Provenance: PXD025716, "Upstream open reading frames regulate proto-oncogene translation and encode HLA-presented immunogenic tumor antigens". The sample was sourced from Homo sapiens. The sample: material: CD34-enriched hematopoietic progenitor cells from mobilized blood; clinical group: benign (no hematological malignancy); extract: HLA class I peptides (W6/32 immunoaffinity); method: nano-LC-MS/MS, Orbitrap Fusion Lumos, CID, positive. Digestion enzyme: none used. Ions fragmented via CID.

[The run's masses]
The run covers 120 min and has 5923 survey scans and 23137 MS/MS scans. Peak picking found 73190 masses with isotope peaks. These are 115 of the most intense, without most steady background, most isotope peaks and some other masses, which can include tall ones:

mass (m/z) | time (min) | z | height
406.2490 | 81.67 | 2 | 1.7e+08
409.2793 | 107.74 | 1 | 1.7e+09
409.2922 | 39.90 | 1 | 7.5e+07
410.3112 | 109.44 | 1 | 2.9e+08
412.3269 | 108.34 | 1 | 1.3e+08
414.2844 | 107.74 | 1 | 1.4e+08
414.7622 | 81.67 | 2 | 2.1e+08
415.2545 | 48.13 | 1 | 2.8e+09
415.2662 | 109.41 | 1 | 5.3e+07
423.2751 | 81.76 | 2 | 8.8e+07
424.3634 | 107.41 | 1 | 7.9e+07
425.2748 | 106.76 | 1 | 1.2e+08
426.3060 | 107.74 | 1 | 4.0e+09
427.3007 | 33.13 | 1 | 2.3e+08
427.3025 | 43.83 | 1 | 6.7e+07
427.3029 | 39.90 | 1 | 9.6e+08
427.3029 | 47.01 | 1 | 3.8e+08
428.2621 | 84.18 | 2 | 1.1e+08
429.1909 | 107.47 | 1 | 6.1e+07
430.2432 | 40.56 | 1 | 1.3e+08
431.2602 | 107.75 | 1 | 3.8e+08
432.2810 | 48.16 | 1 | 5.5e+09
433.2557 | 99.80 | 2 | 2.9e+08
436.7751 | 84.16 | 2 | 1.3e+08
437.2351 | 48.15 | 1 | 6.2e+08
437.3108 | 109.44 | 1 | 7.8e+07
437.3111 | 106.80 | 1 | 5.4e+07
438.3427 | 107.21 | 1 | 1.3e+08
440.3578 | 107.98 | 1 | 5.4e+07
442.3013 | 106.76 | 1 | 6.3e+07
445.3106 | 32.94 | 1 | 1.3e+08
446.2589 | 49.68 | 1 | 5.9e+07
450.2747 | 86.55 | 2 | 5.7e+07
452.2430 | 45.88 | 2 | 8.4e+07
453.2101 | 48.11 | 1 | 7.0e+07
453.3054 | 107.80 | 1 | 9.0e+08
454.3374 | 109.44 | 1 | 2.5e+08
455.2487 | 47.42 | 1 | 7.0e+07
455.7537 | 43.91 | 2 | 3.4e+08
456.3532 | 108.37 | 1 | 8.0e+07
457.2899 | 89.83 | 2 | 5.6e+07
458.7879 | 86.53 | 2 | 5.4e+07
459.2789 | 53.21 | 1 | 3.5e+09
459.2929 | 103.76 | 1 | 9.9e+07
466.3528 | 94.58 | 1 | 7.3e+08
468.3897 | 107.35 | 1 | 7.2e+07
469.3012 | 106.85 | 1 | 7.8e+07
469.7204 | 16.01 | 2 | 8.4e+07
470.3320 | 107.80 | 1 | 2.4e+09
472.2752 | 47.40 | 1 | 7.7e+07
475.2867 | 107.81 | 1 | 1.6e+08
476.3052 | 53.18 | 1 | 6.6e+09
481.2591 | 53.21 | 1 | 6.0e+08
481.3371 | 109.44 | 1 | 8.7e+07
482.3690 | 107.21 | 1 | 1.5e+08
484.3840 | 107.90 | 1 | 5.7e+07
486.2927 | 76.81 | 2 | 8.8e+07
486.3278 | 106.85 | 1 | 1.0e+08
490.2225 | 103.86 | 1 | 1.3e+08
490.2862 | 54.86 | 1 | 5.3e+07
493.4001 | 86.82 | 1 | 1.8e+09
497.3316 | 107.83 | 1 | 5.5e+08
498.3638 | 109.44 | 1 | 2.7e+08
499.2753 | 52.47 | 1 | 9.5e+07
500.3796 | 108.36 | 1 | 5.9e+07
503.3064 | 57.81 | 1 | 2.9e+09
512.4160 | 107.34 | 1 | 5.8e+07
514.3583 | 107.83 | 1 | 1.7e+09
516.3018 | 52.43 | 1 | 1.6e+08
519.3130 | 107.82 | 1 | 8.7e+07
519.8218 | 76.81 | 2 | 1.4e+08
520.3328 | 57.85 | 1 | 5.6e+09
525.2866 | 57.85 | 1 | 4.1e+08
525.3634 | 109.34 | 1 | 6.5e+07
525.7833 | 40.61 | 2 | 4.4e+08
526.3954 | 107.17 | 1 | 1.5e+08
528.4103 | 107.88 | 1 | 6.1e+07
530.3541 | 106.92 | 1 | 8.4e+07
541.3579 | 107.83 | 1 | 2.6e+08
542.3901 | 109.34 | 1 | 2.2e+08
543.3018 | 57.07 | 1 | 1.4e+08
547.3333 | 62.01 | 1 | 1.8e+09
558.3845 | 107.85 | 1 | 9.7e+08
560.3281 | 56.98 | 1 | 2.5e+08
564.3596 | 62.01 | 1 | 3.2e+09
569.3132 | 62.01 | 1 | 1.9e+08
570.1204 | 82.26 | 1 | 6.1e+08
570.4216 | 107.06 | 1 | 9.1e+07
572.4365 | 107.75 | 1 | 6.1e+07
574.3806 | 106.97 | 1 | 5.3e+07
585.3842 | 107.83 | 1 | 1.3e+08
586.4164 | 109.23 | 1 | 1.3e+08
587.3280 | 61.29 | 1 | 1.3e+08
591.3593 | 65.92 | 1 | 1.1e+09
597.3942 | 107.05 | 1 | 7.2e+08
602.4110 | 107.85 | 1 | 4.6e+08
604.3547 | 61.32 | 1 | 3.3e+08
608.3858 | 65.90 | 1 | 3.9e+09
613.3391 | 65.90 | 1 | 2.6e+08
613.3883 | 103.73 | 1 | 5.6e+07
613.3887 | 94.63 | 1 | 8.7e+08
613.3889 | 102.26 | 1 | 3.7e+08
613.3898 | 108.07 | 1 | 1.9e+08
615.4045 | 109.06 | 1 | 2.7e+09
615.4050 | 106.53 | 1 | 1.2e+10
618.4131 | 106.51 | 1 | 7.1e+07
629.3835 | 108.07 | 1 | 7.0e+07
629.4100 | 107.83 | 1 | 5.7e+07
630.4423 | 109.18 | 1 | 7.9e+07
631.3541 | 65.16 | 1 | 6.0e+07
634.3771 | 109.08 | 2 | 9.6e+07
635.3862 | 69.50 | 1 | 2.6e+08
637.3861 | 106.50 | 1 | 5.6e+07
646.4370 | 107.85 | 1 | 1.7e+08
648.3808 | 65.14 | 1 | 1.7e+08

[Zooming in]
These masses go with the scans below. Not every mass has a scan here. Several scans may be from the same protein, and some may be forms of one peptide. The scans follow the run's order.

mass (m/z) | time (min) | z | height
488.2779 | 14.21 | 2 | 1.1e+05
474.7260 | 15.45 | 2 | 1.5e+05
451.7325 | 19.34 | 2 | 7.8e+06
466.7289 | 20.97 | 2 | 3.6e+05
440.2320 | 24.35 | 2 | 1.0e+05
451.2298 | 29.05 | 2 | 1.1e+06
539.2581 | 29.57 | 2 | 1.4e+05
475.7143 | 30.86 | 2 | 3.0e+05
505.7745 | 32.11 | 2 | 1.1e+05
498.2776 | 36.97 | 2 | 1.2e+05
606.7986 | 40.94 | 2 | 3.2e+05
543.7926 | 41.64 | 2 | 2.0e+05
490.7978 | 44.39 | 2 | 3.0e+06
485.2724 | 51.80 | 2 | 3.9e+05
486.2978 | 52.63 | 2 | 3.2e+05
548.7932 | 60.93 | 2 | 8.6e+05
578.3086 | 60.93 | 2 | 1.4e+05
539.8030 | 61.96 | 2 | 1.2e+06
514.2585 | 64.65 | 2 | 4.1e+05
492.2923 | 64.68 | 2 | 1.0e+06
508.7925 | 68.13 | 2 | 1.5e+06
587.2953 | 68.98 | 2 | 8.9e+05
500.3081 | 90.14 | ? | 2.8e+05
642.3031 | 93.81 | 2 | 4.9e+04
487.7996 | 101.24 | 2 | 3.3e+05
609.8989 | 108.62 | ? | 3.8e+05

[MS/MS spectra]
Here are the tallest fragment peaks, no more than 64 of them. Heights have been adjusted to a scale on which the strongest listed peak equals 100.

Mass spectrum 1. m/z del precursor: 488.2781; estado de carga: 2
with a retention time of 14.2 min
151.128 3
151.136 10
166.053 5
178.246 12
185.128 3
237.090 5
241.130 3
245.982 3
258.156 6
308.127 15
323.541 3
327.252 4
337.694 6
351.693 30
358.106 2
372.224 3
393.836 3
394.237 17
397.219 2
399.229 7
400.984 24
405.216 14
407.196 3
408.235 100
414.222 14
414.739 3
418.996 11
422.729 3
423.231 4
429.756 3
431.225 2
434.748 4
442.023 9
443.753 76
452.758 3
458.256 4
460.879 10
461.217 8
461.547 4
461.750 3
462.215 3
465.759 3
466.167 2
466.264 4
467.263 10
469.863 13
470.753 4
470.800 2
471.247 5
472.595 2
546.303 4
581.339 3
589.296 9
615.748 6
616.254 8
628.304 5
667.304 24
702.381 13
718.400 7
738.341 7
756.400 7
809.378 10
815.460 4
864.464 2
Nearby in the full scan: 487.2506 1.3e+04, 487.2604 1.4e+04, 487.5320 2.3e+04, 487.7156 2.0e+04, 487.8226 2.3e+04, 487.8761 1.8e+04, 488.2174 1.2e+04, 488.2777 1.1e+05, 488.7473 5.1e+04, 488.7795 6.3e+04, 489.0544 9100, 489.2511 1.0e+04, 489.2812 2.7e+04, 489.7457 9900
Candidate: TRHGHLIAA, confident, 99%
From: AP-3 complex subunit delta-1 (AP3D1, O14617)
Assignments: y6 (581.339), y7 (718.400), b2 (258.156), b5 (589.296), b6 (702.381), b6++ (351.693), b7 (815.460), b7++ (408.235), b8++ (443.753), b2-NH3 (241.130), b7-H2O++ (399.229), b8-H2O++ (434.748), internal-IA (185.128)

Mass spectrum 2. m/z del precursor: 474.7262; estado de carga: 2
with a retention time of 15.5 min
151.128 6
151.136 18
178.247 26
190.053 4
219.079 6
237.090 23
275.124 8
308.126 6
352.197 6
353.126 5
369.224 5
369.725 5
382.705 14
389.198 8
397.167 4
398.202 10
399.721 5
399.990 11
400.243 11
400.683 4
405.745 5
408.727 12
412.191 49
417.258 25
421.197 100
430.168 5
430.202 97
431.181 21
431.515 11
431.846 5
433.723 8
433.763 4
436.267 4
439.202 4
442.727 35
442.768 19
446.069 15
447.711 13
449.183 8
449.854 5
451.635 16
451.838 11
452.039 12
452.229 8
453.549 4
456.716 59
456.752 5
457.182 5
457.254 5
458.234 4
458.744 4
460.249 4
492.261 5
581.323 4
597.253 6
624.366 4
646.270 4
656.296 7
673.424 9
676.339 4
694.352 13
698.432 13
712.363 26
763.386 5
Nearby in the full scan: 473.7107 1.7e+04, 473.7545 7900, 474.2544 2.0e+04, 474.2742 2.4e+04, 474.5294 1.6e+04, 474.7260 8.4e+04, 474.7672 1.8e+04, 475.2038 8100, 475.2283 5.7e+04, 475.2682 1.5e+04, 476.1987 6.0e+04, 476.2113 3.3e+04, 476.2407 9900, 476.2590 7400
Candidate: TLHTSTAM[Oxidation]A, confident, 99%
From: Gelsolin (GSN, P06396)
Assignments: y2 (237.090), y3 (308.126), y6 (597.253), b3 (352.197), b7 (712.363), b8++ (430.202), y2-H2O (219.079), b7-H2O (694.352), b8-H2O++ (421.197), precursor-CH4SO++ (442.727)

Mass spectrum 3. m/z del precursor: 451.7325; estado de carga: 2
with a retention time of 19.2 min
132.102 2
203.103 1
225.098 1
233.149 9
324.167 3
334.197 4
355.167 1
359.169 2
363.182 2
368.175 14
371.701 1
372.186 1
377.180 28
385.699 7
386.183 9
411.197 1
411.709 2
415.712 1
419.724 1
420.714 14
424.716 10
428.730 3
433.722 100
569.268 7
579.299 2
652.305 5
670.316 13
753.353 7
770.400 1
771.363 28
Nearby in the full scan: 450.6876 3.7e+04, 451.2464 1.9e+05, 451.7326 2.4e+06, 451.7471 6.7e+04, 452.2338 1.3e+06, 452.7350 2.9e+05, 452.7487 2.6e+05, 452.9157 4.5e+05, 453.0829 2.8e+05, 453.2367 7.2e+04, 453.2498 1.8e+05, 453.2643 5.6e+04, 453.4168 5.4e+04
Candidate: SHVSGTTTL, confident, 99%
From: Ubiquitin carboxyl-terminal hydrolase 22 (USP22, Q9UPT9)
Assignments: y1 (132.102), y2 (233.149), y3 (334.197), y6 (579.299), b2 (225.098), b3 (324.167), b4 (411.197), b6 (569.268), b7 (670.316), b8 (771.363), b8++ (386.183), b7-H2O (652.305), b8-H2O (753.353), b8-H2O++ (377.180), internal-TT (203.103)

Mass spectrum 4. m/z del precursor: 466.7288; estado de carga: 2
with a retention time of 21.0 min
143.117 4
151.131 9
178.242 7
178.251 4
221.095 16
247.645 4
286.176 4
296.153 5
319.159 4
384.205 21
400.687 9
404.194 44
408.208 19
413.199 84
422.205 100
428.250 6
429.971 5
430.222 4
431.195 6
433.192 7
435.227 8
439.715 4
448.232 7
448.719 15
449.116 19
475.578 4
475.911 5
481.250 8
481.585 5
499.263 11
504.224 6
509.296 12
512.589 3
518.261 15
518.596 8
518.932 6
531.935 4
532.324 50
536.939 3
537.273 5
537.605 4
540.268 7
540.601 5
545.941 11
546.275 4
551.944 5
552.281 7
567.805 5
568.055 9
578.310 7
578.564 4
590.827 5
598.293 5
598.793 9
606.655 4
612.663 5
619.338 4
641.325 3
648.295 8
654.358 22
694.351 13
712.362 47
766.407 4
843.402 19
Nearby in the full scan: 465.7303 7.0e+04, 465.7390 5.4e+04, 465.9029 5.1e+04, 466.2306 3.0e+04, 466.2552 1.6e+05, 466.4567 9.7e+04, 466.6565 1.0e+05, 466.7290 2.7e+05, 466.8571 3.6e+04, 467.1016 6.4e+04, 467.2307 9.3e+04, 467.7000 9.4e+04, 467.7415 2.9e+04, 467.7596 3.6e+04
Against scan 2, this peptide measures about 15.99 Da lighter. Shared peaks include scan 2's b7. Shifted by that mass, divided by the ion's charge: that scan's b8++ to 422.205, y2 to 221.095.
Candidate: TLHTSTAMA, confident, 98%
From: Gelsolin (GSN, P06396)
Assignments: y2 (221.095), b6 (641.325), b7 (712.362), b8 (843.402), b8++ (422.205), b7-H2O (694.351), b8-H2O++ (413.199)

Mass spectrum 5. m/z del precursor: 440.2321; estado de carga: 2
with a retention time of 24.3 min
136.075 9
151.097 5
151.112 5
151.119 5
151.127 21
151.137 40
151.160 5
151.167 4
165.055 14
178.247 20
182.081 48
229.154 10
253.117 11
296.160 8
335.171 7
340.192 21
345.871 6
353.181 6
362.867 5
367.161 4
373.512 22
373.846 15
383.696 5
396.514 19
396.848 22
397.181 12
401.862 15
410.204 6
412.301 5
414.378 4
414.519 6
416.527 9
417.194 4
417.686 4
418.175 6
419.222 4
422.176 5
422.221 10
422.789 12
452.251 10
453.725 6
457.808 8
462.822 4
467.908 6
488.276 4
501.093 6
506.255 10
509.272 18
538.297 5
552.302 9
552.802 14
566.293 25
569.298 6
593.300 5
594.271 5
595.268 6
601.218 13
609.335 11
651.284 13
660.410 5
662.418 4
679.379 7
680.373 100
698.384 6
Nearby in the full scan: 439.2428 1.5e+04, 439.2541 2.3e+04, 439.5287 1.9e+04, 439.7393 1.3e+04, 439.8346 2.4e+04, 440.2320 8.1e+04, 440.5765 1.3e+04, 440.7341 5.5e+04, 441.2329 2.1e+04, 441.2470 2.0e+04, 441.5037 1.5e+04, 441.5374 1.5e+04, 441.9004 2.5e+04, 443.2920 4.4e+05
Candidate: EALGGKAAY, confident, 99%
From: Gelsolin (GSN, P06396)
Assignments: y1 (182.081), y2 (253.117), y4 (452.251), y5 (509.272), y6 (566.293), y7 (679.379), y7++ (340.192), b8 (698.384), b3-H2O (296.160), b4-H2O (353.181), b5-H2O (410.204), b6-H2O (538.297), b7-H2O (609.335), b8-H2O (680.373), imm Y (136.075)

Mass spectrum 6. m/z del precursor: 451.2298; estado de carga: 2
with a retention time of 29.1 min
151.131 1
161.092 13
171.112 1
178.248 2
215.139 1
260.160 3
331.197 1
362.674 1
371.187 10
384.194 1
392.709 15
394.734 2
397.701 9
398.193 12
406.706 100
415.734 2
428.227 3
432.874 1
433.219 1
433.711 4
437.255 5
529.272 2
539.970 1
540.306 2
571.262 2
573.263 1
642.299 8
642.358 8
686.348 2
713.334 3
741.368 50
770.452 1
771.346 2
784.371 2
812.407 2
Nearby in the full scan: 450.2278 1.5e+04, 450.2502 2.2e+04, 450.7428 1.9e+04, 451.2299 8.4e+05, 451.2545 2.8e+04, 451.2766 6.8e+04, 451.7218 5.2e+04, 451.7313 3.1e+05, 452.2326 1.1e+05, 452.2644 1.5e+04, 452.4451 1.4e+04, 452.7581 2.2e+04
Candidate: THNFAAVAA, confident, 99%
From: mRNA decay activator protein ZFP36L2 (ZFP36L2, P47974)
Assignments: y2 (161.092), y3 (260.160), y4 (331.197), b5 (571.262), b6 (642.299), b7 (741.368), b7++ (371.187), b8 (812.407), b8++ (406.706), b7-NH3++ (362.674), b8-H2O++ (397.701), b8-NH3++ (398.193), internal-AV (171.112)

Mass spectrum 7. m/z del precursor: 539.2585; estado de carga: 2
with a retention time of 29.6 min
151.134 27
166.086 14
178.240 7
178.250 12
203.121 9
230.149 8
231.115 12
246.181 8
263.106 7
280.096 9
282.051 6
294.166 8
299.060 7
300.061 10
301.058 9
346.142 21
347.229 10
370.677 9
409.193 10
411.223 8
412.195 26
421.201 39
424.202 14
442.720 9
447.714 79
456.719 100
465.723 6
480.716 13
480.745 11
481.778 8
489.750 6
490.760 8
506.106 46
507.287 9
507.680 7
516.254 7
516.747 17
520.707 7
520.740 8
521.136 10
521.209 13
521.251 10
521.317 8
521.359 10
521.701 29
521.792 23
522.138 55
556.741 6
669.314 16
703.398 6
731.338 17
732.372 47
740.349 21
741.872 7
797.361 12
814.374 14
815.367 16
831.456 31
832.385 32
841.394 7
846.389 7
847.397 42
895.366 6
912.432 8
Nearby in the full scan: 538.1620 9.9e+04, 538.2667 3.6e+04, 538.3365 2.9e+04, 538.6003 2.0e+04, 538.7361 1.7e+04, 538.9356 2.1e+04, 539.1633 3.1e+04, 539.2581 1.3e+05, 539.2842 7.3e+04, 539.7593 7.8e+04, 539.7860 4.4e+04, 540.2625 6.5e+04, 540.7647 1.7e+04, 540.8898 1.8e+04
Candidate: HRDPYATAF, confident, 99%
From: Separin (ESPL1, Q14674)
Assignments: y1 (166.086), b2 (294.166), b3 (409.193), b5 (669.314), b6 (740.349), b6++ (370.677), b7 (841.394), b7++ (421.201), b8 (912.432), b8++ (456.719), b7-H2O++ (412.195), b8-H2O++ (447.714)
Likely interfering peptide: VM[Oxidation]QENITKV (2+), giving y2 (246.181), y3 (347.229), y6 (703.398), b6 (731.338), y7 (831.456), b7 (832.385)

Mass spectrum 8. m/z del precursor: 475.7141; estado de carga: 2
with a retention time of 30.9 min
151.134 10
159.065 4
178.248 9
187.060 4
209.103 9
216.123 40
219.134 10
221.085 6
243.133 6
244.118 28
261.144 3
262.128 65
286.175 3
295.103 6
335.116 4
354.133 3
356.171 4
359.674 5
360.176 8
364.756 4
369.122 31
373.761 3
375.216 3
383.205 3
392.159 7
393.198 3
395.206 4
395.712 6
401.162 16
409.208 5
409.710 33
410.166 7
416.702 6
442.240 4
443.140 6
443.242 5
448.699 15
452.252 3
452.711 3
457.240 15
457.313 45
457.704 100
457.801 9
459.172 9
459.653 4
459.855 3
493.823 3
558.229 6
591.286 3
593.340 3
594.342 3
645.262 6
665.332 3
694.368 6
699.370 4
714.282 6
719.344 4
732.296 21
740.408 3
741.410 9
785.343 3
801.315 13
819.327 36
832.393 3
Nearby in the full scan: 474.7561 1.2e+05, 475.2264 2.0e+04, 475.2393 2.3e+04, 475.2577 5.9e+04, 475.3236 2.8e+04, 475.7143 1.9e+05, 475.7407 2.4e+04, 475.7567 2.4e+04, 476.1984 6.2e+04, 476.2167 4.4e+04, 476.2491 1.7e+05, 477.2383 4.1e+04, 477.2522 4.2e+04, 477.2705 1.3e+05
Candidate: AHSFDSSSL, confident, 99%
From: Midasin (MDN1, Q9NU22)
Assignments: y2 (219.134), y4 (393.198), b2 (209.103), b5 (558.229), b6 (645.262), b7 (732.296), b8 (819.327), b8++ (410.166), b7-H2O (714.282), b8-H2O (801.315), b8-H2O++ (401.162)

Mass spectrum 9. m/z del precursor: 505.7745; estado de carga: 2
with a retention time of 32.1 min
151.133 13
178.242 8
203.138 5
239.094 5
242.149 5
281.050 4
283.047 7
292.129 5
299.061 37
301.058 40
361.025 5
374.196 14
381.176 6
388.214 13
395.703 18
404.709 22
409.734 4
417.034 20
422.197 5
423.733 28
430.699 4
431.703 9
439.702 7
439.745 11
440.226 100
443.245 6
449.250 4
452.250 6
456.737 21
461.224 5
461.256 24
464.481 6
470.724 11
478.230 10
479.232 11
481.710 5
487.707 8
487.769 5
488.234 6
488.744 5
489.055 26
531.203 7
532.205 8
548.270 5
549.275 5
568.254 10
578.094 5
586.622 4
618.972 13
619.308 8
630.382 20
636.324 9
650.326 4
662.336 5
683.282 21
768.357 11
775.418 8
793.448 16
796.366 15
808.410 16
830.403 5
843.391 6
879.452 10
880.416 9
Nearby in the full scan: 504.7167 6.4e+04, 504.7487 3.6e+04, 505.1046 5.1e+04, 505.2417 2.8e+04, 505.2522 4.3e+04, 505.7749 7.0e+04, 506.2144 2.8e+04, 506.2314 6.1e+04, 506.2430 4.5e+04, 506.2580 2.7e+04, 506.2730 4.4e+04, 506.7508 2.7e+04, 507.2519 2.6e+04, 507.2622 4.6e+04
Candidate: HHVYVTAAL, confident, 98%
From: Cleavage stimulation factor subunit 3 (CSTF3, Q12996)
Assignments: y2 (203.138), b3 (374.196), b5 (636.324), b7 (808.410), b7++ (404.709), b8 (879.452), b8++ (440.226), b7-H2O++ (395.703)

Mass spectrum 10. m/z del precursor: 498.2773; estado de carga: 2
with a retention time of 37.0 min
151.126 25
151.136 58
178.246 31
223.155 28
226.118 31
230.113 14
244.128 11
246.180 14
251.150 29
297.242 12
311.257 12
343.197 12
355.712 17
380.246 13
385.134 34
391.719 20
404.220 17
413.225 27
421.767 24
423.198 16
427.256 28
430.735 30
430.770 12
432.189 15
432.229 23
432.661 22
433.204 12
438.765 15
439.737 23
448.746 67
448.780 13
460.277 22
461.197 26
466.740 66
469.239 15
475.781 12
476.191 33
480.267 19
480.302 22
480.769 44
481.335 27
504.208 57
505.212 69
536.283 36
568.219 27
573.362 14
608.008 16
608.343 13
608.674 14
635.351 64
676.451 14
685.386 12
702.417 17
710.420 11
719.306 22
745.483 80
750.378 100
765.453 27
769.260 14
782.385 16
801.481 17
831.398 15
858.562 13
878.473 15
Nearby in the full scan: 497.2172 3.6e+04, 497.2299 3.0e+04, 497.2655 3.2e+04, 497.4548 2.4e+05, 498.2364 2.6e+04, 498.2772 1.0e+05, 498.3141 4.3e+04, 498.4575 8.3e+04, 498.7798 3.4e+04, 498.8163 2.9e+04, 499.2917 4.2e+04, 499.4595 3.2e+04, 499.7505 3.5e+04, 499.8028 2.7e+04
Candidate: GLDHIVDKV, confident, 99%
From: Wings apart-like protein homolog (WAPL, Q7Z5K2)
Assignments: y2 (246.180), y4 (460.277), y5 (573.362), y6 (710.420), y6++ (355.712), y7++ (413.225), b4 (423.198), b5 (536.283), b6 (635.351), b7 (750.378), b8 (878.473), b8++ (439.737), y3-H2O (343.197), y7-H2O++ (404.220), b8-H2O++ (430.735)

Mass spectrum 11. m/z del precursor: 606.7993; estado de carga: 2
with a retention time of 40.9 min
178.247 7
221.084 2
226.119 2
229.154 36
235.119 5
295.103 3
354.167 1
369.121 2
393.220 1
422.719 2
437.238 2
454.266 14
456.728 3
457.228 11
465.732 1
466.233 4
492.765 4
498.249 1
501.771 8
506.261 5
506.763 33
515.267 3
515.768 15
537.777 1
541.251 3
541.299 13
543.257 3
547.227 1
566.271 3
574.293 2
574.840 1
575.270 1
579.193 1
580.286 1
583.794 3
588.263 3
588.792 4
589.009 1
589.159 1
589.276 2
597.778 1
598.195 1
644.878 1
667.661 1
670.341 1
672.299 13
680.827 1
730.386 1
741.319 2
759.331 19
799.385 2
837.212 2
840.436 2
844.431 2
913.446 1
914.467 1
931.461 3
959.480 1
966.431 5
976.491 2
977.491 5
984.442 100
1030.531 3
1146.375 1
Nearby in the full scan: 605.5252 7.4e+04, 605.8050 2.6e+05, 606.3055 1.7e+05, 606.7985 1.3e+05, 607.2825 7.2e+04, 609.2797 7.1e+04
Candidate: HLYEESPQPI, confident, 99%
From: Protein TASOR (TASOR, Q9UK61)
Assignments: y2 (229.154), y4 (454.266), y5 (541.299), y6 (670.341), y7 (799.385), b4 (543.257), b5 (672.299), b6 (759.331), b8 (984.442), b9++ (541.251), y4-NH3 (437.238), b6-H2O (741.319), b8-H2O (966.431), internal-PQ (226.119)

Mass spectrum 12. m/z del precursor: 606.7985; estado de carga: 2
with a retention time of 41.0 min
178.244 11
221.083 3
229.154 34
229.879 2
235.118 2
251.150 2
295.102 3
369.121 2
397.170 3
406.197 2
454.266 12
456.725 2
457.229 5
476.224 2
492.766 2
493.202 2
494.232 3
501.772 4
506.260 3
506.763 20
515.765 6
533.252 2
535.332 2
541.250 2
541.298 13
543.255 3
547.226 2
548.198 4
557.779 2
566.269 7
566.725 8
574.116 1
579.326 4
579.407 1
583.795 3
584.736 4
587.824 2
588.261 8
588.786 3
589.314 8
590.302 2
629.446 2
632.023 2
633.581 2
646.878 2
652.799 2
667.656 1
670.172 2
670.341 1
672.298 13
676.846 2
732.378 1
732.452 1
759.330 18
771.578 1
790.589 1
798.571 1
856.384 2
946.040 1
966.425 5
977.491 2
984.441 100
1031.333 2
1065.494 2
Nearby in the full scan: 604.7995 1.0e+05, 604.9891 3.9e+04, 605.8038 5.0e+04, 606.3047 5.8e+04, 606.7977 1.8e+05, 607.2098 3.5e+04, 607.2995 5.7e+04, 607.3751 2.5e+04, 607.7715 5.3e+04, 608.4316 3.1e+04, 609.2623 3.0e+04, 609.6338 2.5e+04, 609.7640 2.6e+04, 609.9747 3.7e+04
The same precursor as scan 11 and at about the same time. The peaks in common include that scan's b5, b6, b8, b9++, y2, y4, y5 and y6.
Candidate: HLYEESPQPI, confident, 99%
From: Protein TASOR (TASOR, Q9UK61)
Assignments: y2 (229.154), y4 (454.266), y5 (541.298), y6 (670.341), b2 (251.150), b4 (543.255), b5 (672.298), b6 (759.330), b7 (856.384), b8 (984.441), b9++ (541.250), b8-H2O (966.425), internal-LYE (406.197)

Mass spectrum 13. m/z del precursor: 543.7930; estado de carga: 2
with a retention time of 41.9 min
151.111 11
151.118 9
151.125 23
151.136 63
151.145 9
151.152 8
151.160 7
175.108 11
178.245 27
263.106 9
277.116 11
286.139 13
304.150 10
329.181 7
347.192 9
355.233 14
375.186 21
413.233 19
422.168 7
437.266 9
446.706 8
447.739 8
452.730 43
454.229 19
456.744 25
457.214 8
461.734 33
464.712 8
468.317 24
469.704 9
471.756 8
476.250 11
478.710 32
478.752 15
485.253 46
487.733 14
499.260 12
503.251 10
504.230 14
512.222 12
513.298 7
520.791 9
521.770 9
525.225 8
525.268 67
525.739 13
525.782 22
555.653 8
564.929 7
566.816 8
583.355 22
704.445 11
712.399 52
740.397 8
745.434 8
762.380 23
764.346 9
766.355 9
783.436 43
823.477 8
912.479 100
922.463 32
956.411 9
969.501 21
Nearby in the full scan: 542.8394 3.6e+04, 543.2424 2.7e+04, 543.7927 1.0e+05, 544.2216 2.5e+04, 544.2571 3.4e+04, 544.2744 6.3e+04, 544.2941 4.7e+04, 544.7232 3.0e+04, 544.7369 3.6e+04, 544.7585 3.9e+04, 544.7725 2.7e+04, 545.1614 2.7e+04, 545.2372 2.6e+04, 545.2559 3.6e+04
Candidate: ALRELEAEGV, confident, 98%
From: [F-actin]-monooxygenase MICAL1 (MICAL1, Q8TDZ2)
Assignments: y2 (175.108), y3 (304.150), y4 (375.186), y5 (504.230), b5 (583.355), b6 (712.399), b7 (783.436), b8 (912.479), b8++ (456.744), b9 (969.501), b9++ (485.253), y3-H2O (286.139), b8-H2O++ (447.739), b9-H2O++ (476.250)

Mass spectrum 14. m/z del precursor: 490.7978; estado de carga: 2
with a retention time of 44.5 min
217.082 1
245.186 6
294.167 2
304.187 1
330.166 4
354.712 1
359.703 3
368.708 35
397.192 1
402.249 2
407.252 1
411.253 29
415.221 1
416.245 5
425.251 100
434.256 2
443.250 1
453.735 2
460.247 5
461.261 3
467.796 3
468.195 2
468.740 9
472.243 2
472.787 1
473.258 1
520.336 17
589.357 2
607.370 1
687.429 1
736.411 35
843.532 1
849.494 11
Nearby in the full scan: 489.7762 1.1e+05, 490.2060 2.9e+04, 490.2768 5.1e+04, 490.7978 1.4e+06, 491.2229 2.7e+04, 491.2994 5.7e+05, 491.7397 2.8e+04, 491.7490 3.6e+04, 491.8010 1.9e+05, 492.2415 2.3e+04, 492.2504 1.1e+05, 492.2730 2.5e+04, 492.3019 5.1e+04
Candidate: HRLISELL, tentative, 50%; alternatively HRLISEIL, tentative, 50%
The I/L forms fit the peaks equally well.
From: Sorbin and SH3 domain-containing protein 2 (SORBS2, O94875) (or a close relative)
Assignments, taking the likeliest candidate: y2 (245.186), y4 (461.261), y6 (687.429), y7 (843.532), b2 (294.167), b3 (407.252), b4 (520.336), b5 (607.370), b5++ (304.187), b6 (736.411), b6++ (368.708), b7 (849.494), b7++ (425.251), y4-H2O (443.250), b5-H2O (589.357), b6-H2O++ (359.703), b7-H2O++ (416.245), internal-SE (217.082), internal-ISE (330.166)

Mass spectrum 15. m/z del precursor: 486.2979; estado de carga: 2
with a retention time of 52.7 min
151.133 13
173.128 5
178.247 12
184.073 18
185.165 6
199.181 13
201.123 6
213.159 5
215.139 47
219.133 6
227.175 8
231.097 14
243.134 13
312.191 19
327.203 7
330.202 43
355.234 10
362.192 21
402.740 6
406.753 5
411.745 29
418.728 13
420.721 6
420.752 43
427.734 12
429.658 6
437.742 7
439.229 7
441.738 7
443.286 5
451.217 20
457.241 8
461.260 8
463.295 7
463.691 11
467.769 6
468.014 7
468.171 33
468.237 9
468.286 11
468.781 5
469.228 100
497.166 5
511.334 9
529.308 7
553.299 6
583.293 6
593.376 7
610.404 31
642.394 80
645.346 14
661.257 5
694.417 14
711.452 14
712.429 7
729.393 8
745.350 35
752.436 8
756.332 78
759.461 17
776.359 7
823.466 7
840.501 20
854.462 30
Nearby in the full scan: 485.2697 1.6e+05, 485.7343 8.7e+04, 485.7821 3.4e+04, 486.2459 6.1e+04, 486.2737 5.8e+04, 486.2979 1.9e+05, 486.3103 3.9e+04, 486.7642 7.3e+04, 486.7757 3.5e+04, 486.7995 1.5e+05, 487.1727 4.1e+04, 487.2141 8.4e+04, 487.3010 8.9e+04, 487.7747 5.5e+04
Candidate: QRLLVTEL, leaning, 70%; alternatively anything else, doubtful, 30%
Assignments: y3 (362.192), y4 (461.260), b4 (511.334), b5 (610.404), b6 (711.452), b7 (840.501), b7++ (420.752), y2-H2O (243.134), b5-NH3 (593.376), b7-NH3 (823.466), b7-H2O++ (411.745)
Likely interfering peptide: VLNPETTVV (2+), giving b2 (213.159), b3 (327.203), b5 (553.299), y6 (645.346), b8 (854.462)

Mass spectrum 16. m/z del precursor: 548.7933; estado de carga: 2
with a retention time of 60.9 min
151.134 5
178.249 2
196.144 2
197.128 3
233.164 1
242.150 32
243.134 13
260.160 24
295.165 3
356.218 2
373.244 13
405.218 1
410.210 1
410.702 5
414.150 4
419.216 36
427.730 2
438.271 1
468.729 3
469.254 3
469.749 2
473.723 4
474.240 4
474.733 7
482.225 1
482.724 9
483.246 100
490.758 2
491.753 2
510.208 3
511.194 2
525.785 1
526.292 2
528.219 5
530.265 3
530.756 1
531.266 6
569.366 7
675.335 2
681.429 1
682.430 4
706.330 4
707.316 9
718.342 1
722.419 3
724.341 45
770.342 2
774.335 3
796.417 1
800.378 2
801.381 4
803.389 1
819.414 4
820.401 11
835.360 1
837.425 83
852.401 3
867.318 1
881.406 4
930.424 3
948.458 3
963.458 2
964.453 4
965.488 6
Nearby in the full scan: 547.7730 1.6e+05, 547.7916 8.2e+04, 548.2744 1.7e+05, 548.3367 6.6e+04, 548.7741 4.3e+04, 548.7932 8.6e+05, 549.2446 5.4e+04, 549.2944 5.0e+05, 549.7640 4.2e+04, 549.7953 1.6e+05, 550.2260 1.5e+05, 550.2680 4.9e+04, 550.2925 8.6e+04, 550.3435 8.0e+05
Candidate: QHFDPVIQL, confident, 99%
From: MOB kinase activator 1B (MOB1B, Q7L9L4)
Assignments: y2 (260.160), y3 (373.244), y5 (569.366), b4 (528.219), b6 (724.341), b7 (837.425), b7++ (419.216), b8 (965.488), b8++ (483.246), y2-H2O (242.150), y2-NH3 (243.134), y3-NH3 (356.218), b4-H2O (510.208), b4-NH3 (511.194), b6-H2O (706.330), b6-NH3 (707.316), b7-H2O (819.414), b7-NH3 (820.401), b7-H2O++ (410.210), b7-NH3++ (410.702), b8-NH3 (948.458), b8-H2O++ (474.240), b8-NH3++ (474.733), internal-PV (197.128), internal-PVIQ (438.271)

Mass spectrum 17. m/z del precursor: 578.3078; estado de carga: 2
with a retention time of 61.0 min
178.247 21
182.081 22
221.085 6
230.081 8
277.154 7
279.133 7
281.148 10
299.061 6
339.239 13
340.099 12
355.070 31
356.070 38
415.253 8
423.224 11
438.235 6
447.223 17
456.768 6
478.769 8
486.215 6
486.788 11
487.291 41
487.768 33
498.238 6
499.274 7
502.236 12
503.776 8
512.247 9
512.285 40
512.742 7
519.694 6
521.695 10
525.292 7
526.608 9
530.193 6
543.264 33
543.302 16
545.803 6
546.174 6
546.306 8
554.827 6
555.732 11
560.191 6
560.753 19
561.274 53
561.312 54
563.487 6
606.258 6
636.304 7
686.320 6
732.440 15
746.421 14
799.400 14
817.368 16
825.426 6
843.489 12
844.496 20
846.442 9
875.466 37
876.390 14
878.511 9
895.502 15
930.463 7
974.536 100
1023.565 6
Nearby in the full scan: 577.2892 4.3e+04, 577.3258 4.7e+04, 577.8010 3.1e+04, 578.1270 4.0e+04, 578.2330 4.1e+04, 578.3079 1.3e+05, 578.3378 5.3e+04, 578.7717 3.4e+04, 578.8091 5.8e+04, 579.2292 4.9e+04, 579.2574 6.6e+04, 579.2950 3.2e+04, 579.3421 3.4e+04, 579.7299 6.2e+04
Candidate: KPLPFYEVY, confident, 99%
From: E3 SUMO-protein ligase PIAS3 (PIAS3, Q9Y6X2)
Assignments: y1 (182.081), y2 (281.148), y6 (817.368), y7 (930.463), b3 (339.239), b6 (746.421), b7 (875.466), b7++ (438.235), b8 (974.536), b8++ (487.768), b8-H2O++ (478.769), internal-PFYEV (636.304)

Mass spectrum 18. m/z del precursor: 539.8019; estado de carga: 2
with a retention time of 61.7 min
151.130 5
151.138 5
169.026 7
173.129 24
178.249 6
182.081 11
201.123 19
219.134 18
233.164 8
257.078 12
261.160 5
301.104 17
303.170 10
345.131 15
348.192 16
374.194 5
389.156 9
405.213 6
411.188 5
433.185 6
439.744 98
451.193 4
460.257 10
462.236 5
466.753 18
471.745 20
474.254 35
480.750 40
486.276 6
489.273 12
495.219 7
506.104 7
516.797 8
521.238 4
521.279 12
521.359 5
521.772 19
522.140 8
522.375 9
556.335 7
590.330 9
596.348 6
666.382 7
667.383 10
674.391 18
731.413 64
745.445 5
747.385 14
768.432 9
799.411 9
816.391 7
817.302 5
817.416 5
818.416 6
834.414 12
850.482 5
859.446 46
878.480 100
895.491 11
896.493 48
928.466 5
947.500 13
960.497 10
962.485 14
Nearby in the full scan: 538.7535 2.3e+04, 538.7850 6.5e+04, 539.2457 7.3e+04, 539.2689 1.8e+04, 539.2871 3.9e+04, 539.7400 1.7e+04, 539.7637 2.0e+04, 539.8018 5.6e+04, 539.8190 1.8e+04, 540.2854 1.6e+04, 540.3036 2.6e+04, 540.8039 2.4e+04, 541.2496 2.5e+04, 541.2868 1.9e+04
Candidate: SLFGGKPM[Oxidation]II, confident, 99%
From: Gelsolin (GSN, P06396)
Assignments: y4 (489.273), y6 (674.391), y7 (731.413), y8 (878.480), y8++ (439.744), b2 (201.123), b3 (348.192), b4 (405.213), b5 (462.236), b6 (590.330), b8 (834.414), b9 (947.500), b9++ (474.254), a2 (173.129), internal-LF-CO (233.164), internal-LF (261.160), internal-KPM[Oxidation]I (486.276)

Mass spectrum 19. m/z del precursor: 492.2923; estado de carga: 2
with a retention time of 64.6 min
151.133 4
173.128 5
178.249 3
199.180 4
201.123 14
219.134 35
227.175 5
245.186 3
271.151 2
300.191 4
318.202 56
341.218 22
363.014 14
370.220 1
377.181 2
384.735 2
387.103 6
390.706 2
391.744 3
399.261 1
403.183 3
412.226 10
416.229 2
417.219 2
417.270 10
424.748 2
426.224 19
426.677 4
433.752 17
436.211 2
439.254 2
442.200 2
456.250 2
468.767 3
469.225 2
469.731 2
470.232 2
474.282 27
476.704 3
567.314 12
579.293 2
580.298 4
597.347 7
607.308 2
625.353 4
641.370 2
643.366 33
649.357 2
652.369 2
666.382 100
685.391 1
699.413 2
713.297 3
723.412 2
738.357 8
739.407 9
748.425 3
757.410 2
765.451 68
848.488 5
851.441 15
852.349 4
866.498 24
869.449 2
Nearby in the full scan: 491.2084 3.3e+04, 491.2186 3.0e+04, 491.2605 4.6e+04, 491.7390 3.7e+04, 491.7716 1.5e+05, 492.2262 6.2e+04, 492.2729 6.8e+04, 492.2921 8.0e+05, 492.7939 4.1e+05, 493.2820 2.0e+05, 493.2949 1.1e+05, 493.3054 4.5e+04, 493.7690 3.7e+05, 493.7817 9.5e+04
Candidate: ILNPEVVTV, confident, 99%
From: Protein TASOR (TASOR, Q9UK61)
Assignments: y2 (219.134), y3 (318.202), y4 (417.270), y6 (643.366), y7 (757.410), b2 (227.175), b3 (341.218), b5 (567.314), b6 (666.382), b7 (765.451), b8 (866.498), y2-H2O (201.123), y3-H2O (300.191), y4-H2O (399.261), y6-H2O (625.353), b6-NH3 (649.357), b7-NH3 (748.425), b8-H2O (848.488), a2 (199.180)

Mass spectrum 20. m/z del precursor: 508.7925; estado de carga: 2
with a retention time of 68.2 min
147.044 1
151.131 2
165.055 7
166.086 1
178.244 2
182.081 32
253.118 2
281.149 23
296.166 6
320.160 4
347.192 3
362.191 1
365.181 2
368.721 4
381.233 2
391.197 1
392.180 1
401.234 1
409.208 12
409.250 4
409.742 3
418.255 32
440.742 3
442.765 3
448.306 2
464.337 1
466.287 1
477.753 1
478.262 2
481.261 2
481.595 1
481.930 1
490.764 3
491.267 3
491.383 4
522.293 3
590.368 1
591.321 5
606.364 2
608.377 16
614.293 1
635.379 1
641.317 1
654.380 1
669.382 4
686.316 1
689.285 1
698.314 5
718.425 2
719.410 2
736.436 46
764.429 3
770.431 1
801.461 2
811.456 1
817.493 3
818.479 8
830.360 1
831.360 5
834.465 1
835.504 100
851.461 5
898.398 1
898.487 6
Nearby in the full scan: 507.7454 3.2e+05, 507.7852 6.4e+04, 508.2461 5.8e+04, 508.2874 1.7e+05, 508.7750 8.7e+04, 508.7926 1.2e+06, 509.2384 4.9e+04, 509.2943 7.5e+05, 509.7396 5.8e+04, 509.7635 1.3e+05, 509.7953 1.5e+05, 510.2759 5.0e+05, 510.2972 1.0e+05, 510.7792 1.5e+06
Candidate: QPGVLIQVY, confident, 99%
From: Heat shock cognate 71 kDa protein (HSPA8, P11142) (or a close relative)
Assignments: y1 (182.081), y2 (281.149), y3 (409.208), y4 (522.293), y5 (635.379), b6 (608.377), b7 (736.436), b8 (835.504), y3-H2O (391.197), y3-NH3 (392.180), b4-NH3 (365.181), b5-NH3 (478.262), b6-H2O (590.368), b7-H2O (718.425), b7-NH3 (719.410), b8-H2O (817.493), b8-NH3 (818.479)

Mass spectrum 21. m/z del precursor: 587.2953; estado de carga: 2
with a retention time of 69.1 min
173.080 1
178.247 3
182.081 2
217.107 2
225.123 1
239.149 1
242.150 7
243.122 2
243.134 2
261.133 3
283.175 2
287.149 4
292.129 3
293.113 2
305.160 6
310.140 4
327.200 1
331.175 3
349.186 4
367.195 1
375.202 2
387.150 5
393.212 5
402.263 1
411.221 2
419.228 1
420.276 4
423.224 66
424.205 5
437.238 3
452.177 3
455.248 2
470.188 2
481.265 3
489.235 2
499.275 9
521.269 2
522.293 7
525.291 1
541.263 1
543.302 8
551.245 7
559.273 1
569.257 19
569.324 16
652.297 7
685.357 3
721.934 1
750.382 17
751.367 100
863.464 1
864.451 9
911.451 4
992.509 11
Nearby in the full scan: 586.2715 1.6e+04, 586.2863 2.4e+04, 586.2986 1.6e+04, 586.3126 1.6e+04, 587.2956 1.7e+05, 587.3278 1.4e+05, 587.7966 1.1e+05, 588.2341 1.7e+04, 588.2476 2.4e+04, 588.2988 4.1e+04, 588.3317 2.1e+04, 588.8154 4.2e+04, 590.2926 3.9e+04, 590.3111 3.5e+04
Candidate: VYPEYVIQY, confident, 99%
From: Protein mono-ADP-ribosyltransferase PARP12 (PARP12, Q9H0J9)
Assignments: y1 (182.081), y2 (310.140), y3 (423.224), y4 (522.293), y5 (685.357), y7 (911.451), b4 (489.235), b5 (652.297), b6 (751.367), b7 (864.451), b8 (992.509), y2-H2O (292.129), y2-NH3 (293.113), internal-IQ (242.150)

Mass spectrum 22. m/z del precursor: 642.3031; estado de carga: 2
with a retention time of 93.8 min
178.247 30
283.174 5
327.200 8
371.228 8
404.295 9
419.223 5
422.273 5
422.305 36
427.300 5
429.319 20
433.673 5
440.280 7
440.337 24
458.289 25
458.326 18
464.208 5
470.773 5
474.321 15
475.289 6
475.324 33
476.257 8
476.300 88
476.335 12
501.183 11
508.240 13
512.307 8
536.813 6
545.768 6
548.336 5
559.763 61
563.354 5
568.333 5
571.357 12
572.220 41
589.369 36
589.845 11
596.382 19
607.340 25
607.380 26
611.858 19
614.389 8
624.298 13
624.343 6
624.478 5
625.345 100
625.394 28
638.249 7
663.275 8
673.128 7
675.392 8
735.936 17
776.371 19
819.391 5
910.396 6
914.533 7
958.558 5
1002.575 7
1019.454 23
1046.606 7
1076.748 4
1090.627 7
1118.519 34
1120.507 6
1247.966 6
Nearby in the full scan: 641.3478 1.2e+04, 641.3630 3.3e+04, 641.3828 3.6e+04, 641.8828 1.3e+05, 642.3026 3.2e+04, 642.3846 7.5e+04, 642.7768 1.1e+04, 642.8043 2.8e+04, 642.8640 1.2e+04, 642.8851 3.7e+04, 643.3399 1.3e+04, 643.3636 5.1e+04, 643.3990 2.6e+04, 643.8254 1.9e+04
Candidate: M[Oxidation]LLDTWDQVF, fairly confident, 90%
From: Gelsolin (GSN, P06396) (or a close relative)
Assignments: y4 (508.240), y7 (910.396), b6 (776.371), b8 (1019.454), b9 (1118.519)

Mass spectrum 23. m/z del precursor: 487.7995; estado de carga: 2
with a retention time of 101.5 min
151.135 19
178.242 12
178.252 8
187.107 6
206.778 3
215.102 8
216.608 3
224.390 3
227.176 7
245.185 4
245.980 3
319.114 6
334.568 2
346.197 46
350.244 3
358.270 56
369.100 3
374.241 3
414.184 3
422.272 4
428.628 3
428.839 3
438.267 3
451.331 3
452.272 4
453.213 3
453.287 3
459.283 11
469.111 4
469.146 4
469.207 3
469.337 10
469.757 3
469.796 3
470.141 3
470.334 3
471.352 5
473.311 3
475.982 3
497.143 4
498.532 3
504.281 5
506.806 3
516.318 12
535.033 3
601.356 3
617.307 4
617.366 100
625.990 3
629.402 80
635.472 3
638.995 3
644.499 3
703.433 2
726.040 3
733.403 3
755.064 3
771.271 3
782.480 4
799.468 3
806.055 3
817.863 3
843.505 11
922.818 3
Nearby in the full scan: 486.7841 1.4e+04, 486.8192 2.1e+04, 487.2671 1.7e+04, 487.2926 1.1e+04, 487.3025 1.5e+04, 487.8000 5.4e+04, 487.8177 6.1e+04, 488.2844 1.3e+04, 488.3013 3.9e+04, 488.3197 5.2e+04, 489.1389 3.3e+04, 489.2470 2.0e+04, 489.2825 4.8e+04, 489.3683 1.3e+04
Candidate: FLIAALDVL, confident, 98%
From: Ubiquitin carboxyl-terminal hydrolase 22 (USP22, Q9UPT9) (or a close relative)
Assignments: y3 (346.197), y4 (459.283), y6 (601.356), b3 (374.241), b5 (516.318), b6 (629.402), b8 (843.505)

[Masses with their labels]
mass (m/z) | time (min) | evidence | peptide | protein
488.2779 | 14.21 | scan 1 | TRHGHLIAA | AP3D1
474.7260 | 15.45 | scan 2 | TLHTSTAM[Oxidation]A | GSN
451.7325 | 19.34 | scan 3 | SHVSGTTTL | USP22
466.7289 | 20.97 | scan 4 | TLHTSTAMA | GSN
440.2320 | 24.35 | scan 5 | EALGGKAAY | GSN
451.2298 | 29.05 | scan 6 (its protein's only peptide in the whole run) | THNFAAVAA | ZFP36L2 (rests on one peptide)
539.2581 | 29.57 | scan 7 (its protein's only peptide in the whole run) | HRDPYATAF | ESPL1 (rests on one peptide)
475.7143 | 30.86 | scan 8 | AHSFDSSSL | MDN1
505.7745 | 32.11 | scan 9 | HHVYVTAAL | CSTF3
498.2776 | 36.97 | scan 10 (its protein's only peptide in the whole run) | GLDHIVDKV | WAPL (rests on one peptide)
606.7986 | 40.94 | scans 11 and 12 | HLYEESPQPI | TASOR
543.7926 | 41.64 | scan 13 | ALRELEAEGV | MICAL1
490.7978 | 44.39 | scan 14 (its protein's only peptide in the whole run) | HRLISELL (I or L uncertain) | SORBS2 (or a close relative) (rests on one peptide)
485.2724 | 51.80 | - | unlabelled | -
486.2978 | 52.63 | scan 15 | QRLLVTEL (uncertain) | -
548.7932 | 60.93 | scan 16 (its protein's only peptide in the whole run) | QHFDPVIQL | MOB1B (rests on one peptide)
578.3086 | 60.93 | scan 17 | KPLPFYEVY | PIAS3
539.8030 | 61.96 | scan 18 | SLFGGKPM[Oxidation]II | GSN
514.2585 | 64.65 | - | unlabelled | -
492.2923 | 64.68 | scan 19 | ILNPEVVTV | TASOR
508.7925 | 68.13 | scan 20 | QPGVLIQVY | HSPA8 (or a close relative)
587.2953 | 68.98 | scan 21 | VYPEYVIQY | PARP12
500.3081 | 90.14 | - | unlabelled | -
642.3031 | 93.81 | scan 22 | M[Oxidation]LLDTWDQVF | GSN (or a close relative)
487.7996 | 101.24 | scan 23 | FLIAALDVL | USP22 (or a close relative)
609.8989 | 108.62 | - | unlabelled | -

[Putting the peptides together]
- Scans 2, 4, 5, 18 and 22: 4 peptides of Gelsolin (GSN, P06396). These scans cover residues 426-434, 537-546, 643-651 and 699-708 of its 782 residues. 1 of the peptides could also come from a close relative.
- Scans 3 and 23: 2 peptides of Ubiquitin carboxyl-terminal hydrolase 22 (USP22, Q9UPT9). These scans cover residues 266-274 and 354-362 of its 525 residues. 1 of the peptides could also come from a close relative.
- Scans 11, 12 and 19: 2 peptides of Protein TASOR (TASOR, Q9UK61). These scans cover residues 735-744 and 1335-1343 of its 1670 residues.